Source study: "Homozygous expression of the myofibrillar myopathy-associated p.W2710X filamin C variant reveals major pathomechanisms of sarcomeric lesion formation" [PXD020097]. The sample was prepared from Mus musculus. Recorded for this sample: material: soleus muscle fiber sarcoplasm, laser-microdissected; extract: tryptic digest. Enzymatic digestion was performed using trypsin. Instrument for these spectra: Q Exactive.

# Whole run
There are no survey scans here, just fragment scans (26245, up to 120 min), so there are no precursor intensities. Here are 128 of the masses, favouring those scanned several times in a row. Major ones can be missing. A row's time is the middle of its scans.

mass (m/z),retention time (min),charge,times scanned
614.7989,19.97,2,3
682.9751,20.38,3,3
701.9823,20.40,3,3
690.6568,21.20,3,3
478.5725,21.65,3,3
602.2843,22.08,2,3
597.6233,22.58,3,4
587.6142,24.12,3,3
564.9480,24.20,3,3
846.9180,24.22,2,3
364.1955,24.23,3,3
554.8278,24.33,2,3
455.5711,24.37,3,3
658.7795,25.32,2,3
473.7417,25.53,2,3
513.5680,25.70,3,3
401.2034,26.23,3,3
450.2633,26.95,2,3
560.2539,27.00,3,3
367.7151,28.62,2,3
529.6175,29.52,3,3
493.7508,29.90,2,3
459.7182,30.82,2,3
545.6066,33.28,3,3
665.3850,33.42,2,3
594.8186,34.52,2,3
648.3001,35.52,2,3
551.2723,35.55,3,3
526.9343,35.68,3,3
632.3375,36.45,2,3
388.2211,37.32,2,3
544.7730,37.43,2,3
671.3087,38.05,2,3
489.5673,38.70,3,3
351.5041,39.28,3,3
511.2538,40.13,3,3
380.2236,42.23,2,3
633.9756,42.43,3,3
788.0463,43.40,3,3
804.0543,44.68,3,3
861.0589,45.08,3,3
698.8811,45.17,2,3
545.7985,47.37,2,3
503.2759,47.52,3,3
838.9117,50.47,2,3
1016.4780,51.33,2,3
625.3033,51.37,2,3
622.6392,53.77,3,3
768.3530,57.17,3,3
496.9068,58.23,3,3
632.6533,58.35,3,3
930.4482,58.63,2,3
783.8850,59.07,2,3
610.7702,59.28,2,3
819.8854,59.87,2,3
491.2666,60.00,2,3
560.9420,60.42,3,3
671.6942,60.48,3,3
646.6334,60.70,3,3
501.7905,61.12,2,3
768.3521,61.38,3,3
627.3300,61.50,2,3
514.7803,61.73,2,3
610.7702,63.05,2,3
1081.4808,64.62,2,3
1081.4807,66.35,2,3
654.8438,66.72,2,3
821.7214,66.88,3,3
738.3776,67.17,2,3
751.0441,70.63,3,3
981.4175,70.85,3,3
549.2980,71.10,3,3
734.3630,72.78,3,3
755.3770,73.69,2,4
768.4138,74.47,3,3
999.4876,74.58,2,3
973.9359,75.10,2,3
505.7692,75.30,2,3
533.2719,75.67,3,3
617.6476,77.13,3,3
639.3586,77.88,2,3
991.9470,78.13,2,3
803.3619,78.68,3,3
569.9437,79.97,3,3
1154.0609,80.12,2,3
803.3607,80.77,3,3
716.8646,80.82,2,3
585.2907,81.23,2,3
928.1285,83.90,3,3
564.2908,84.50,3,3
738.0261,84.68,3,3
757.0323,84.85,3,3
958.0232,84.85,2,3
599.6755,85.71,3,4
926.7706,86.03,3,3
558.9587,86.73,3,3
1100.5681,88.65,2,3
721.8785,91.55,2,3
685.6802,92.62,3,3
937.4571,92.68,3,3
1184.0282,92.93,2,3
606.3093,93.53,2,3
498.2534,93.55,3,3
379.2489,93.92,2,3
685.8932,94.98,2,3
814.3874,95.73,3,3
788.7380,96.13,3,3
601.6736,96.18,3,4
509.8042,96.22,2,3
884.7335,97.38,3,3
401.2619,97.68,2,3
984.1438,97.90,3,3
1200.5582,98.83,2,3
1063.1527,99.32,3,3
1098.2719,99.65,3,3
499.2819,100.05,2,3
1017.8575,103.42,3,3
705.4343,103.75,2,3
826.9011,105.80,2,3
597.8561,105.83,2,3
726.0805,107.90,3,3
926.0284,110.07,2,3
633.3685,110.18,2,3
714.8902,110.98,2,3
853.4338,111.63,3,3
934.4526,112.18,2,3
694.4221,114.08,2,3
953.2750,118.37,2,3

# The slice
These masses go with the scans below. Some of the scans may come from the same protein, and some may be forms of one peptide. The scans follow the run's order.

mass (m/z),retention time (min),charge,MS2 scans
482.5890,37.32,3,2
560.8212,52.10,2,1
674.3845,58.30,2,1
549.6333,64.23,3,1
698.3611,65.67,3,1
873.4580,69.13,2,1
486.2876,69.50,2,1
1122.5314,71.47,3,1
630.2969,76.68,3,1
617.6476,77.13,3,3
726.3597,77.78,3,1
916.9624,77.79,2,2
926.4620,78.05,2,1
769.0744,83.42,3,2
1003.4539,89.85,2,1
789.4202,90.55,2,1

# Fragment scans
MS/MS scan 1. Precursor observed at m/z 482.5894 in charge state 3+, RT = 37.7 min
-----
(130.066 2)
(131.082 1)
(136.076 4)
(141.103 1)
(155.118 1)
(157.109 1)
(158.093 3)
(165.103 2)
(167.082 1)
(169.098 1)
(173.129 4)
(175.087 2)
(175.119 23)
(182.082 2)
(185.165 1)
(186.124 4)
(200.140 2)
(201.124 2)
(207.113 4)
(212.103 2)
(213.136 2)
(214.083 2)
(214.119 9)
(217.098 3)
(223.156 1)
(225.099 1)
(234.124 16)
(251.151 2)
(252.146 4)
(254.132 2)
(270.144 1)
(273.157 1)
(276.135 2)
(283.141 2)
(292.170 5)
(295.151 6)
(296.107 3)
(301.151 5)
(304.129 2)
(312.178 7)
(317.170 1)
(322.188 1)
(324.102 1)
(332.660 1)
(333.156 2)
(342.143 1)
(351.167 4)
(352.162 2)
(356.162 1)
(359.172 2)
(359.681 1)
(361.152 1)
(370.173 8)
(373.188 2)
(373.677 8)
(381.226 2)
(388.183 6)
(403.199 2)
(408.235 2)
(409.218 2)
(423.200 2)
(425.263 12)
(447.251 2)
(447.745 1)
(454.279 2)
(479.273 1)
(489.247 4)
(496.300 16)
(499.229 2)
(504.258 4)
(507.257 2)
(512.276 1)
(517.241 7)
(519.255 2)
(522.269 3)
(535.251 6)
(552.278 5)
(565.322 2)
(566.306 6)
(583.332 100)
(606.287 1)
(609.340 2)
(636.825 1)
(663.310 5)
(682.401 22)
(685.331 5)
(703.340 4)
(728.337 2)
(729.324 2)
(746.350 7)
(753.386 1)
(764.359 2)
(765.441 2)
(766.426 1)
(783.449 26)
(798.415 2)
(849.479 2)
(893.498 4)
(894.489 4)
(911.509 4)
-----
Matched peaks:
583.33: y5+
783.45: y7+
175.12: y1+
682.40: y6+
496.30: y4+
425.26: y3+
214.12: b2+
370.17: b4-H2O+
373.68: b7-H2O++
312.18: y2+
517.24: b5-H2O+
746.35: b7-H2O+
295.15: y2-NH3+
388.18: b4+
566.31: y5-NH3+
535.25: b5+
301.15: b3+
663.31: b6+
292.17: y5++
894.49: y8-NH3+
173.13: int. TV-CO
186.12: a2+
893.50: y8-H2O+
911.51: y8+
158.09: y1-NH3+
507.26: a5+
408.24: y3-NH3+
447.25: y8-H2O++
251.15: int. LH
201.12: int. TV
276.14: int. FQ
565.32: y5-H2O+
764.36: b7+
765.44: y7-H2O+
283.14: b3-H2O+
409.22: int. SALH
213.14: y3++
479.27: y4-NH3+
766.43: y7-NH3+
636.83: y12-NH3++
447.75: y8-NH3++
322.19: int. ALH
223.16: int. LH-CO
273.16: a3+
157.11: y1-H2O+
Peptide call: (+27.99)-KGSSFQTVSALHR, likely; else K(+27.99)GSSFQTVSALHR, unlikely
Positional isomers that this scan does not fully resolve.
Protein: Myosin-7 (Myh7, Q91Z83) (or a close relative)

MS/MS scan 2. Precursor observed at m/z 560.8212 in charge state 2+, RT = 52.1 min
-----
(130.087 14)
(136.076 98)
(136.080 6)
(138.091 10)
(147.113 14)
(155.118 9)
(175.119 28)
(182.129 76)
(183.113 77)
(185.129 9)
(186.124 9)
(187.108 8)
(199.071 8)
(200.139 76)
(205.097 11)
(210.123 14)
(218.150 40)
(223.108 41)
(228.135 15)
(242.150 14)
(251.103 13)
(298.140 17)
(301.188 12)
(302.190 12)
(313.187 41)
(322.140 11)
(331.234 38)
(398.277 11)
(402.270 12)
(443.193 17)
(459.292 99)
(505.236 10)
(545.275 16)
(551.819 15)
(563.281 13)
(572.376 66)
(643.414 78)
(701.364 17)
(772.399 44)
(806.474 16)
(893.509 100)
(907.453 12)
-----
Matched peaks:
893.51: y9+
459.29: y5+
136.08: immonium Y
643.41: y7+
200.14: a2+
572.38: y6+
772.40: b8-H2O+
223.11: int. SY-CO
313.19: int. AIGA
218.15: y2+
331.23: y3+
701.36: b7-H2O+
298.14: b3-NH3+
806.47: y8+
228.14: b2+
551.82: parent-H2O++
130.09: y1-NH3+
210.12: b2-H2O+
242.15: int. AIG
147.11: y1+
251.10: int. SY
402.27: y4+
322.14: int. SYA
185.13: int. AI
187.11: int. VS
Peptide call: QVSYAIGALAK, confident
Protein: Myosin-7 (Myh7, Q91Z83)

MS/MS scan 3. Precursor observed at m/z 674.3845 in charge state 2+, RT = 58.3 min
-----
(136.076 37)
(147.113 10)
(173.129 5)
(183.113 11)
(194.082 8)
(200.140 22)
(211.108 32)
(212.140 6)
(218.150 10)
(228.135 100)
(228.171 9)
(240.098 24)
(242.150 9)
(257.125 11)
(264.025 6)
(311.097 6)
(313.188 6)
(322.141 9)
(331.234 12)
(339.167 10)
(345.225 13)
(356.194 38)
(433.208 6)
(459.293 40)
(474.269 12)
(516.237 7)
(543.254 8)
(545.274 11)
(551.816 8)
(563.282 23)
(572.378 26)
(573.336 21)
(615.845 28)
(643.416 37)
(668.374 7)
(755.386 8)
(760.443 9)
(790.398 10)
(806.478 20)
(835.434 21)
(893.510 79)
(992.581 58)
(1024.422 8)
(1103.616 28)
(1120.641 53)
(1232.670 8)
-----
Compared with scan 2, the neutral mass is about 227.13 Da heavier. The peaks in common include scan 2's y1+, y2+, y3+, y5+, y6+, y7+, y8+ and y9+.
Matched peaks:
228.14: b2+
893.51: y9+
992.58: y10+
1120.64: y11+
459.29: y5+
356.19: b3+
136.08: immonium Y
643.42: y7+
211.11: b2-NH3+
615.85: y12-H2O++
1103.62: y11-NH3+
572.38: y6+
200.14: a2+
806.48: y8+
331.23: y3+
257.13: int. QQ
147.11: y1+
339.17: b3-NH3+
218.15: y2+
242.15: int. AIG
322.14: int. SYA
551.82: y11-H2O++
313.19: int. AIGA
Peptide call: VQQVSYAIGALAK, confident
Protein: Myosin-7 (Myh7, Q91Z83)

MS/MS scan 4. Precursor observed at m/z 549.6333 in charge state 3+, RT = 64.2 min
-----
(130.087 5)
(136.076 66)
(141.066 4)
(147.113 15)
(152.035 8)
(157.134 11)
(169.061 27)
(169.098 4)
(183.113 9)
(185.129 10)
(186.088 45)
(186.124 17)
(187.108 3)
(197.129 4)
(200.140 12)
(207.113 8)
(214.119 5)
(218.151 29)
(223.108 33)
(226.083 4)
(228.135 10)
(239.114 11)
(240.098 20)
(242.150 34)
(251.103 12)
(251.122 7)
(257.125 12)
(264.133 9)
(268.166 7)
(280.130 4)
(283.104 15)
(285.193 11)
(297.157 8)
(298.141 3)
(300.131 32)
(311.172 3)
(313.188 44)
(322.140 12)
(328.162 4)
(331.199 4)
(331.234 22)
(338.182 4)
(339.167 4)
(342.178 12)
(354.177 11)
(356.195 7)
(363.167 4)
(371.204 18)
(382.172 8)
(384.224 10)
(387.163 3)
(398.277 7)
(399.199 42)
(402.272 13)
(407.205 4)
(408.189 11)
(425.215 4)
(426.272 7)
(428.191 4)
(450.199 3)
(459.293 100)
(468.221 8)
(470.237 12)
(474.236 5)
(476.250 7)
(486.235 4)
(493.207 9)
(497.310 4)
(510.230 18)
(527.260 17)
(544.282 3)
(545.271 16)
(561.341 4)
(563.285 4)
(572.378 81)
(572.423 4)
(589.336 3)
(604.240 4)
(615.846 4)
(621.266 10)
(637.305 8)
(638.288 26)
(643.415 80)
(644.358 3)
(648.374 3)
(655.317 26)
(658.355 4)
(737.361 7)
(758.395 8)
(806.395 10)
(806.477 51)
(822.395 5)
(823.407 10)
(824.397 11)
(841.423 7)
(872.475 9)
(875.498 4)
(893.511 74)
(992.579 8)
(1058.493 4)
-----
Relative to scan 3, the neutral mass is about 299.12 Da heavier. The peaks in common include scan 3's y2+, y3+, y5+, y6+, y7+, y8+, y9+ and y10+. Moved by the same mass: scan 3's b2+ to 527.26 (b5+ here), b3+ to 655.32 (b6+ here).
Matched peaks:
459.29: y5+
572.38: y6+
643.42: y7+
893.51: y9+
136.08: immonium Y
806.48: y8+
186.09: b2+
313.19: int. AIGA
399.20: b4+
242.15: int. AIG
223.11: int. SY-CO
300.13: b3+
218.15: y2+
169.06: b2-NH3+
655.32: b6+
638.29: b6-NH3+
331.23: y3+
371.20: a4+
510.23: b5-NH3+
527.26: b5+
186.12: int. NV-CO
147.11: y1+
283.10: b3-NH3+
402.27: y4+
470.24: int. QNVQ
322.14: int. SYA
257.13: int. QQ
342.18: int. QNV
200.14: y2-H2O+
251.10: int. SY
824.40: b8-NH3+
157.13: int. AI-CO
228.14: int. VQ
823.41: b8-H2O+
185.13: int. AI
382.17: b4-NH3+
637.31: b6-H2O+
992.58: y10+
737.36: b7-NH3+
841.42: b8+
356.20: int. VQQ
214.12: int. NV
130.09: y1-NH3+
615.85: y12-H2O++
169.10: int. VS-H2O
1058.49: b10-NH3+
875.50: y9-H2O+
187.11: int. VS
Peptide call: GQNVQQVSYAIGALAK, confident
Protein: Myosin-7 (Myh7, Q91Z83)

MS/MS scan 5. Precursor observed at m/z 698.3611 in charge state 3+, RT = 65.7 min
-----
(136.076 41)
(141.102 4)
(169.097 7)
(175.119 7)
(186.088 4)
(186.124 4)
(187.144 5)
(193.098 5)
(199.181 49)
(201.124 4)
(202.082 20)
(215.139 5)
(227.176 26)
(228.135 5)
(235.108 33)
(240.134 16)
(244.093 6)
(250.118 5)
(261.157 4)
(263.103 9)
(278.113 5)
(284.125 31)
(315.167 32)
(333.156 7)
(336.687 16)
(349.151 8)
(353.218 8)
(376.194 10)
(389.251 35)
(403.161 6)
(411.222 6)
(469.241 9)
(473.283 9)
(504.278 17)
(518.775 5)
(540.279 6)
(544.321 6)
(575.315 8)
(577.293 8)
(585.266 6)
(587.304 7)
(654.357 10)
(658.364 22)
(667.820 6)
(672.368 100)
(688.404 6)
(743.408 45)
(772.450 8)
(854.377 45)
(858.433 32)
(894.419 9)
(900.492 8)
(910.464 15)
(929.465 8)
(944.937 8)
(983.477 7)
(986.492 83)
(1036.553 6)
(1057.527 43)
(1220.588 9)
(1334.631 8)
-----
Matched peaks:
672.37: y6+
986.49: y10+
199.18: a2+
743.41: y7+
1057.53: y11+
136.08: immonium Y
389.25: y3+
235.11: int. YA
858.43: y8+
315.17: int. LSN
284.13: int. DAP
227.18: b2+
202.08: int. SN
504.28: y4+
240.13: int. APA
336.69: y6++
654.36: y6-H2O+
469.24: int. PADK(+57.02)
1220.59: y12+
1334.63: y13+
929.47: y9+
575.32: y5+
349.15: int. ANY
169.10: int. AP
333.16: int. FAN
244.09: int. GAD
1036.55: b9+
411.22: b4-NH3+
667.82: y13++
688.40: b6+
278.11: int. NY
250.12: int. NY-CO
228.14: int. NL
186.09: int. AN
186.12: y2-H2O+
201.12: int. LS
141.10: int. AP-CO
Peptide call: LLSNLFANYAGADAPADK(+57.02)GK, possible; else LLSNLFANYAGADAPADKGK(+57.02), unlikely
Positional isomers that this scan does not fully resolve.
Protein: Myosin-7 (Myh7, Q91Z83), if the peptide is right

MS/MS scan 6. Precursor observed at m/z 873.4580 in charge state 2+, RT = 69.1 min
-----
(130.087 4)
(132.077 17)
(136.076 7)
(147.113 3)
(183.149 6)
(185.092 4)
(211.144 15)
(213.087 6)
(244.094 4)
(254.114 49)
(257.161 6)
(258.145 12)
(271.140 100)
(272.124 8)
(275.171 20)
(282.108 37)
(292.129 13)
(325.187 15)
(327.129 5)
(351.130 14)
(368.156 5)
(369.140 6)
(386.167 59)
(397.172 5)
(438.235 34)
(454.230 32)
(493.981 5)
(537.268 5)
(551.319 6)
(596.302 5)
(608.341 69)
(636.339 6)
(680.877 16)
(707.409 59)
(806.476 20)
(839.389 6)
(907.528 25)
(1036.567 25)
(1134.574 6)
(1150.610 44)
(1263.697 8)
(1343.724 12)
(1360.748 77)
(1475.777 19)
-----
Matched peaks:
271.14: b2+
1360.75: y12+
608.34: y5+
386.17: b3+
707.41: y6+
254.11: b2-NH3+
1150.61: y10+
438.24: y3+
454.23: int. PLNE
1036.57: y9+
907.53: y8+
806.48: y7+
275.17: y2+
1475.78: y13+
680.88: y12++
211.14: int. PL
325.19: int. PLN
292.13: int. YQ
1343.72: y12-NH3+
258.15: y2-NH3+
272.12: int. K(+27.99)D
1263.70: y11+
136.08: immonium Y
839.39: b7+
369.14: b3-NH3+
551.32: y4+
257.16: y2-H2O+
213.09: int. DP
183.15: int. PL-CO
368.16: b3-H2O+
596.30: b5+
185.09: int. DP-CO
244.09: int. NE
130.09: y1-NH3+
147.11: y1+
Peptide call: NK(+27.99)DPLNETVVGLYQK, likely; else (+27.99)-NKDPLNETVVGLYQK, unlikely
Positional isomers that this scan does not fully resolve.
Protein: Myosin-7 (Myh7, Q91Z83) (or a close relative)

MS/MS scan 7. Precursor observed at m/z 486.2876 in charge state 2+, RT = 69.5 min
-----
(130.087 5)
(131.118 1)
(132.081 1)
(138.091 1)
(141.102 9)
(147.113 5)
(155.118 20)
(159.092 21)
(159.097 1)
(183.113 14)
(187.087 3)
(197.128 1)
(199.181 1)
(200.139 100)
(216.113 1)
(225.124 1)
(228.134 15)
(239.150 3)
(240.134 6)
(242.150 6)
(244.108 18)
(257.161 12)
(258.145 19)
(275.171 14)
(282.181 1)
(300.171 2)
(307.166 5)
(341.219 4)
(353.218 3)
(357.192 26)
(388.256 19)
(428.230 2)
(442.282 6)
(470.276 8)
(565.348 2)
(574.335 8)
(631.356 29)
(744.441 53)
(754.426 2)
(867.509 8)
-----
Matched peaks:
200.14: a2+
744.44: y6+
631.36: y5+
357.19: int. LGW
159.09: immonium W
258.15: y2-NH3+
388.26: y3+
244.11: int. GW
228.13: b2+
275.17: y2+
257.16: y2-H2O+
470.28: int. ILGW
574.34: y4+
242.15: int. LQ
130.09: y1-NH3+
147.11: y1+
341.22: b3+
428.23: int. WLQ
300.17: int. WL
216.11: int. GW-CO
Peptide call: NILGWLQK, confident
Protein: Myosin-7 (Myh7, Q91Z83)

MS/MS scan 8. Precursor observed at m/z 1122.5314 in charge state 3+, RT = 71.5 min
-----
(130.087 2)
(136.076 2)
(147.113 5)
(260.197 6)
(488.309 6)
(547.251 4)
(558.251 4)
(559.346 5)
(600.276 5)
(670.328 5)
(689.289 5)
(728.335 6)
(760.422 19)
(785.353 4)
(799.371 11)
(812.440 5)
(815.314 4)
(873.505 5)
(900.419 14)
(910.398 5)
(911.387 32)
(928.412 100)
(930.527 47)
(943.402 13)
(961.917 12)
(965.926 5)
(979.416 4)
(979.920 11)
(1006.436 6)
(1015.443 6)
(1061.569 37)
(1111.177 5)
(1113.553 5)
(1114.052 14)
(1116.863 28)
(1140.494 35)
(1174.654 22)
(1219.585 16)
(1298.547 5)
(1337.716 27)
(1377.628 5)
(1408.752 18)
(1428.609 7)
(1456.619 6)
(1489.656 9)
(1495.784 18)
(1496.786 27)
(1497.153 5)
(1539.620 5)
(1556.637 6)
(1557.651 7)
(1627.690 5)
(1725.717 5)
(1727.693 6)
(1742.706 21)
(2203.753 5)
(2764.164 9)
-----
Matched peaks:
928.41: b7+
930.53: y9+
1061.57: y10+
1140.49: b9+
911.39: b7-NH3+
1116.86: parent-NH3+++
1337.72: y12+
1496.79: y14+ M+1
1174.65: y11+
1742.71: b15+
760.42: y7+
1495.78: y14+
1408.75: y13+
1219.59: y23++
900.42: a7+
799.37: b6+
1557.65: b13+ M+1
728.34: b5+
1556.64: b13+
1006.44: b18-NH3++
260.20: y2+
488.31: y4+
1539.62: b13-NH3+
1113.55: y21++
147.11: y1+
1627.69: b14+
1497.15: b27++
600.28: b4+
873.51: y8+
812.44: y15++
559.35: y5+
910.40: b7-H2O+
979.42: b17++
130.09: y1-NH3+
136.08: immonium Y
Peptide call: (+57.02)-QREEQAEPDGTEEADKSAYLMGLNSADLLK, likely
Protein: Myosin-7 (Myh7, Q91Z83), if the peptide is right

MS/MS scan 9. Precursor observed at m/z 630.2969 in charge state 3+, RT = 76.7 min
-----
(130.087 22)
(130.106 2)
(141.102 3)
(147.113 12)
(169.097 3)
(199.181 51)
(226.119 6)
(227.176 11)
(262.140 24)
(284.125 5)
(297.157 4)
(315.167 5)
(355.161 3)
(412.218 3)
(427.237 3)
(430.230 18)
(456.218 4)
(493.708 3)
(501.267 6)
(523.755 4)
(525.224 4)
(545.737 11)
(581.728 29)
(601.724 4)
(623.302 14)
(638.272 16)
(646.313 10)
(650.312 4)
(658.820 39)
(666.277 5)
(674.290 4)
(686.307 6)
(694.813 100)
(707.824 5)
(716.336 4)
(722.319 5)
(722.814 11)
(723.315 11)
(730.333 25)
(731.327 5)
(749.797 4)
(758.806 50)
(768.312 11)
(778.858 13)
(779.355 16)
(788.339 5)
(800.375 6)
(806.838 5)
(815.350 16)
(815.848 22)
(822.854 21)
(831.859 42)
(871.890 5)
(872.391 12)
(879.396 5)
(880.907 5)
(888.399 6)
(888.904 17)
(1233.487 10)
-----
Matched peaks:
199.18: a2+
831.86: y16++
262.14: y2+
130.09: y1-NH3+
822.85: y16-H2O++
430.23: y4+
147.11: y1+
227.18: b2+
723.32: y14-NH3++ M+1
722.81: y14-NH3++
888.40: y17++
501.27: y5+
722.32: y14-H2O++
731.33: y14++
315.17: y3-H2O+
879.40: y17-H2O++
788.34: y15++
284.13: int. PAD
412.22: y4-H2O+
355.16: int. APAD
Peptide call: LLSNLFANYAGADAPADK + a calcium ion in place of two protons (+37.947 Da) (site open), possible
Protein: Myosin-7 (Myh7, Q91Z83), if the peptide is right

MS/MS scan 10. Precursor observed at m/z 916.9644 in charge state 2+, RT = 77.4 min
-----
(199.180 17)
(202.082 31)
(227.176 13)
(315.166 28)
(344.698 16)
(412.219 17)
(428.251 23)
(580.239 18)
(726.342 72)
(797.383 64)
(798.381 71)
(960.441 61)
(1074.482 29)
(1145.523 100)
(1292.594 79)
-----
Matched peaks:
1145.52: y12+
1292.59: y13+
726.34: y8+
797.38: y9+
960.44: y10+
202.08: int. SN
1074.48: y11+
315.17: y3+
428.25: b4+
412.22: y4+
199.18: a2+
227.18: b2+
Peptide call: LLSNLFANYAGADAPAD(-18.01)K, probable
Protein: Myosin-7 (Myh7, Q91Z83)

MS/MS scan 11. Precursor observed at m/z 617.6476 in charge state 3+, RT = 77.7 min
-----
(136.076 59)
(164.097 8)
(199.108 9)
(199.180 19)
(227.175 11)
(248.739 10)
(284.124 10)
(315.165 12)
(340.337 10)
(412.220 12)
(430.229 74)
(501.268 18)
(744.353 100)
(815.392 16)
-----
Relative to scan 10, this peptide measures about 18.01 Da heavier. Shared peaks include that scan's b2+. Shifted by that mass: scan 10's y4+ to 430.23, y8+ to 744.35, y9+ to 815.39.
Matched peaks:
744.35: y8+
430.23: y4+
136.08: immonium Y
199.18: a2+
501.27: y5+
815.39: y9+
412.22: y4-H2O+
315.17: y3-H2O+
227.18: b2+
284.12: int. DAP
Peptide call: LLSNLFANYAGADAPADK, probable
Protein: Myosin-7 (Myh7, Q91Z83)

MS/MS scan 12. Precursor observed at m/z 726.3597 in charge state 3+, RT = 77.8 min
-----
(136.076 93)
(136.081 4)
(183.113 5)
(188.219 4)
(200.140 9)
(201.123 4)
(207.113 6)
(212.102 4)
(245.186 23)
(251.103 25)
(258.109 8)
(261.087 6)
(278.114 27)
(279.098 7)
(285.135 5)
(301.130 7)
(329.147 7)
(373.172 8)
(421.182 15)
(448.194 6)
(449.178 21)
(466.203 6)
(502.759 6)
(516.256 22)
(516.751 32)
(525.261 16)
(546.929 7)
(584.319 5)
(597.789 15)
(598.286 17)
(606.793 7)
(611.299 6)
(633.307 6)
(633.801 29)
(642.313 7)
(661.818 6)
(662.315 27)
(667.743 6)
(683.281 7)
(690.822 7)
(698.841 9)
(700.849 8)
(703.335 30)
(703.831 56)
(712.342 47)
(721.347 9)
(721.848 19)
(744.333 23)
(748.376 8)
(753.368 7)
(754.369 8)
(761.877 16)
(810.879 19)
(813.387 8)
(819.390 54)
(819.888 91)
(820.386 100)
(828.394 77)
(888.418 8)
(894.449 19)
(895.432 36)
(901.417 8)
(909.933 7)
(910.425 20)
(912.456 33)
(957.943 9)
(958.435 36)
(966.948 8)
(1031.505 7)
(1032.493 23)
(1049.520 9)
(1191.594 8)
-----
Matched peaks:
820.39: b15-NH3++ M+1
136.08: immonium Y
819.89: b15-NH3++
828.39: b15++
819.39: b15-H2O++
712.34: b13-H2O++
895.43: b8-NH3+
958.44: b17-NH3++
912.46: b8+
516.75: b9-NH3++
633.80: b11-NH3++
662.32: b12-NH3++
278.11: int. YN
251.10: int. DY-CO
1032.49: b9-NH3+
245.19: y2+
516.26: b9-H2O++
449.18: b4-NH3+
894.45: y8+
598.29: b10-NH3++
525.26: b9++
761.88: b14-H2O++
597.79: b10-H2O++
721.35: b13++
957.94: b17-H2O++
1049.52: b9+
966.95: b17++
373.17: int. GTVD
258.11: b2+
901.42: b16-NH3++
813.39: b7+
329.15: b3+
642.31: b11++
301.13: int. HY
1031.51: b9-H2O+
279.10: int. DY
909.93: b16++
683.28: b6-NH3+
606.79: b10++
633.31: y11++
661.82: b12-H2O++
448.19: b4-H2O+
466.20: b4+
285.14: int. HF
183.11: int. SL-H2O
201.12: int. SL
Peptide call: QEAHFSLVHYAGTVDYNIL, confident
Protein: Myosin-7 (Myh7, Q91Z83)

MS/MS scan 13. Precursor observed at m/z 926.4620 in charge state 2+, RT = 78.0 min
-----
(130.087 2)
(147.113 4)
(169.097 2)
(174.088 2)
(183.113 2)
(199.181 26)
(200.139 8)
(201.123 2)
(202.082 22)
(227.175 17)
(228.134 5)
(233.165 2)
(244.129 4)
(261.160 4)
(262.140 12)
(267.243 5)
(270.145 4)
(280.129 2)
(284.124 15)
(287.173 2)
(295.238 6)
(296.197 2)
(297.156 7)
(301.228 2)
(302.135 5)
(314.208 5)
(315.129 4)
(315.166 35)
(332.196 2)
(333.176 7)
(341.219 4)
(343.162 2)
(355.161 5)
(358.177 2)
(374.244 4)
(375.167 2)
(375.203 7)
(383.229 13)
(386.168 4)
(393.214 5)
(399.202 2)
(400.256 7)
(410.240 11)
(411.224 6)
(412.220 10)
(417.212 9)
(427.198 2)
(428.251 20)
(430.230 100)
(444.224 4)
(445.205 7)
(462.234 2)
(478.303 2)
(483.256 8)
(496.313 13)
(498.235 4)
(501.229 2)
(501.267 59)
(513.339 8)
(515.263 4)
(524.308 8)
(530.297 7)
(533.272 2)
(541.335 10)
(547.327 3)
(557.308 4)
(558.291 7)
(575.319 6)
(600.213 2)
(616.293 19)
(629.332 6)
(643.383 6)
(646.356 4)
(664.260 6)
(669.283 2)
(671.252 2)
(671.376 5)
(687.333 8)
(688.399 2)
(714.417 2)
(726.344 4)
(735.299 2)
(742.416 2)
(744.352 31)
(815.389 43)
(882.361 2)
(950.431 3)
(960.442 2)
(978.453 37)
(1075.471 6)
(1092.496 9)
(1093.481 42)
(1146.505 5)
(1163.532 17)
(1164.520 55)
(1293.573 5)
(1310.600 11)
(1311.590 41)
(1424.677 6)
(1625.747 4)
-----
Compared with scan 11, the neutral mass is about 0.99 Da heavier. Shared peaks include that scan's b2+, y4+, y5+, y8+ and y9+.
Matched peaks:
430.23: y4+
501.27: y5+
1164.52: y12+
815.39: y9+
1093.48: y11+
1311.59: y13+
978.45: y10+
315.17: y3-H2O+
744.35: y8+
199.18: a2+
202.08: int. SN
428.25: b4+
616.29: y6+
227.18: b2+
284.12: int. DAP
262.14: y2+
410.24: b4-H2O+
412.22: y4-H2O+
541.34: b5+
524.31: b5-NH3+
483.26: y5-H2O+
513.34: a5+
200.14: int. NL-CO
687.33: y7+
375.20: int. NLF
400.26: a4+
333.18: y3+
411.22: b4-NH3+
1075.47: y11-H2O+
1424.68: y14+
1293.57: y13-H2O+
228.13: int. NL
671.38: b6-NH3+
355.16: int. ADAP
1146.51: y12-H2O+
314.21: b3+
261.16: int. LF
315.13: int. AGAD
726.34: y8-H2O+
147.11: y1+
1625.75: y16+
244.13: y2-H2O+
201.12: int. LS
233.17: int. LF-CO
462.23: int. SNLF
688.40: b6+
296.20: b3-H2O+
174.09: int. SN-CO
130.09: y1-NH3+
183.11: int. LS-H2O
742.42: b7-NH3+
332.20: int. LFA
169.10: int. AP
960.44: y10-H2O+
Peptide call: LLSNLFAN(+0.98)YAGADAPADK, confident
Protein: Myosin-7 (Myh7, Q91Z83)

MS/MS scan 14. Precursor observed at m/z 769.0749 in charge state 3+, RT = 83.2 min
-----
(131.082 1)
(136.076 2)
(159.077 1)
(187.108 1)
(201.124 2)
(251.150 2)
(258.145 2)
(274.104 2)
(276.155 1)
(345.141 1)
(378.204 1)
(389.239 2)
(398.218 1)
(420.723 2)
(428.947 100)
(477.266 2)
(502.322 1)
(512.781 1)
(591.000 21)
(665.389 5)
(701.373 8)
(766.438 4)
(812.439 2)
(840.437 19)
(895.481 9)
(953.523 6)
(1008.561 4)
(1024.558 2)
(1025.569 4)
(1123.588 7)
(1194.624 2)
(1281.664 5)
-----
Matched peaks:
840.44: b8+
895.48: y7+
1123.59: y9+
953.52: b9+
1281.66: y11+
665.39: y5+
1008.56: y8+
766.44: y6+
420.72: b8++
1024.56: b10+
812.44: a8+
258.15: y2-H2O+
251.15: b2+
136.08: immonium Y
1194.62: y10+
274.10: int. SAD
477.27: b9++
389.24: y3+
502.32: y4+
378.20: int. TYL
512.78: b10++
398.22: b3+
276.16: y2+
345.14: int. ASAD
Peptide call: IHFGATGK(+27.99)LASADIETYLLEK, probable
Protein: Myosin-7 (Myh7, Q91Z83) (or a close relative)

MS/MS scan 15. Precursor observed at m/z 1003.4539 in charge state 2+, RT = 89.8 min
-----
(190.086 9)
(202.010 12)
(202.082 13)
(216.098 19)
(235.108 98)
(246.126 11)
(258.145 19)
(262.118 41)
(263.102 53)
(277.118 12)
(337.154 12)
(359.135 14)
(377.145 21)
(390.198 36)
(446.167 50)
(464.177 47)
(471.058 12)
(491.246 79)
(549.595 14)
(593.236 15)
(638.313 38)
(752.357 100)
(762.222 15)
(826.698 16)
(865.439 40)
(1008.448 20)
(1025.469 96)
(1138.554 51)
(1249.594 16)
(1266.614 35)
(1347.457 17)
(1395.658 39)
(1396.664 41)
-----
Matched peaks:
752.36: y6+
235.11: a2+
1025.47: y8+
491.25: y4+
263.10: b2+
1138.55: y9+
446.17: b4-H2O+
464.18: b4+
1396.66: y11+ M+1
262.12: int. FN
865.44: y7+
1395.66: y11+
638.31: y5+
390.20: y3+
1266.61: y10+
377.15: b3+
1008.45: y8-NH3+
216.10: int. TN
258.15: y2-H2O+
1249.59: y10-NH3+
593.24: b5-H2O+
359.14: b3-H2O+
202.08: int. NS
277.12: int. FE
Peptide call: DFNSFEQLC(+57.02)INFTNEK, confident
Protein: Myosin-7 (Myh7, Q91Z83) (or a close relative)

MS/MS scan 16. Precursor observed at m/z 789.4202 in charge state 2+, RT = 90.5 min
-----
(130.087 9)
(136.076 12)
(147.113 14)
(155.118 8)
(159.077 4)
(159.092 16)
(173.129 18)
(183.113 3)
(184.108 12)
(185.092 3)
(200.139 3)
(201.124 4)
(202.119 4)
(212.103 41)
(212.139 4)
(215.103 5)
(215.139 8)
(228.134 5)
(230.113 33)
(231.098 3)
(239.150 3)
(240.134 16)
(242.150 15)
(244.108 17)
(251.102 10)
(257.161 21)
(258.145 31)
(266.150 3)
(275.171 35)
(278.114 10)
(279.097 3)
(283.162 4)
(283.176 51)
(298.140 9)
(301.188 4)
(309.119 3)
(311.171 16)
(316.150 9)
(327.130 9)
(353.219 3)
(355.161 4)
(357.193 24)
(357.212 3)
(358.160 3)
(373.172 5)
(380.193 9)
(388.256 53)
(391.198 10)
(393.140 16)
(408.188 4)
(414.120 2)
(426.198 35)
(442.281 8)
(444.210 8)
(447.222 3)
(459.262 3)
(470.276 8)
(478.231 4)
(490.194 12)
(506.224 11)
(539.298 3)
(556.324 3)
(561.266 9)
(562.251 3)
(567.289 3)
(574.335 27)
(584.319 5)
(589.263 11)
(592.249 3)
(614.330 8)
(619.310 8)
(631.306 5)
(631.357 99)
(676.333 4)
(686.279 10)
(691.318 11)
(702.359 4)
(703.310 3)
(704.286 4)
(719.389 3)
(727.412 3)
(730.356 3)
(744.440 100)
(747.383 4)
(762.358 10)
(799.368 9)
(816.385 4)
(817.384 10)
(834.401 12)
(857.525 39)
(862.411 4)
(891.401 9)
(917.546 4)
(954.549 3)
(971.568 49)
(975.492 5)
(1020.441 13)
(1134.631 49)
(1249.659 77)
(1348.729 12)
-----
Against scan 7, the neutral mass is about 606.27 Da heavier. The peaks in common include that scan's y1+, y2+, y3+, y4+, y5+ and y6+. Shifted by that mass: that scan's b2+ to 834.40 (b8+ here).
Matched peaks:
744.44: y6+
631.36: y5+
1249.66: y10+
388.26: y3+
971.57: y8+
1134.63: y9+
212.10: b3-H2O+
857.53: y7+
426.20: b5-H2O+
275.17: y2+
230.11: b3+
258.15: y2-NH3+
574.34: y4+
357.19: int. LGW
257.16: y2-H2O+
173.13: int. TV-CO
244.11: int. GW
393.14: int. DYN
311.17: b4-H2O+
159.09: immonium W
242.15: int. LQ
147.11: y1+
1348.73: y11+
834.40: b8+
136.08: immonium Y
589.26: b6-H2O+
506.22: int. DYNI
278.11: int. YN
391.20: int. YNI
251.10: int. DY-CO
316.15: int. TVD
298.14: int. TVD-H2O
130.09: y1-NH3+
444.21: b5+
470.28: int. ILGW
614.33: y5-NH3+
228.13: int. NI
215.10: int. VD
373.17: int. GTVD
201.12: int. TV
159.08: int. GT
816.39: b8-H2O+
704.29: b7-NH3+
202.12: a3+
954.55: y8-NH3+
279.10: int. DY
200.14: int. NI-CO
556.32: y4-H2O+
703.31: b7-H2O+
183.11: int. TV-H2O
727.41: y6-NH3+
Peptide call: AGTVDYNILGWLQK, confident
Protein: Myosin-7 (Myh7, Q91Z83)

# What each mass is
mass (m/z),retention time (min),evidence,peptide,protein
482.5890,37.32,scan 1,(+27.99)-KGSSFQTVSALHR (site uncertain),Myh7 (or a close relative)
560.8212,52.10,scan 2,QVSYAIGALAK,Myh7
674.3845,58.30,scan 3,VQQVSYAIGALAK,Myh7
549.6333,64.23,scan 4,GQNVQQVSYAIGALAK,Myh7
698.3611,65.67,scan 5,LLSNLFANYAGADAPADK(+57.02)GK (only a guess),"Myh7, if the peptide is right"
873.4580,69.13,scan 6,NK(+27.99)DPLNETVVGLYQK (site uncertain),Myh7 (or a close relative)
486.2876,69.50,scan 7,NILGWLQK,Myh7
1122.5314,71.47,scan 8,(+57.02)-QREEQAEPDGTEEADKSAYLMGLNSADLLK (uncertain),"Myh7, if the peptide is right"
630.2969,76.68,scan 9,LLSNLFANYAGADAPADK with a calcium ion in place of two protons (+37.947 Da) (unlocalised) (only a guess),"Myh7, if the peptide is right"
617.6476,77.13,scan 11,LLSNLFANYAGADAPADK,Myh7
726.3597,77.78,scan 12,QEAHFSLVHYAGTVDYNIL,Myh7
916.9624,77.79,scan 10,LLSNLFANYAGADAPAD(-18.01)K,Myh7
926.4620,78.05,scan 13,LLSNLFAN(+0.98)YAGADAPADK,Myh7
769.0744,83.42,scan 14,IHFGATGK(+27.99)LASADIETYLLEK,Myh7 (or a close relative)
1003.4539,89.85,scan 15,DFNSFEQLC(+57.02)INFTNEK,Myh7 (or a close relative)
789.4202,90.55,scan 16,AGTVDYNILGWLQK,Myh7

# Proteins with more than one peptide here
- Scans 1, 2, 3, 4, 6, 7, 10, 11, 12, 13, 14, 15 and 16: 11 peptides of Myosin-7 (Myh7, Q91Z83). These scans cover residues 250-270, 414-429, 469-484, 573-611, 616-633 and 640-652 of its 1935 residues. 4 of the peptides could also come from a close relative. Scans 5, 8 and 9 may belong here too.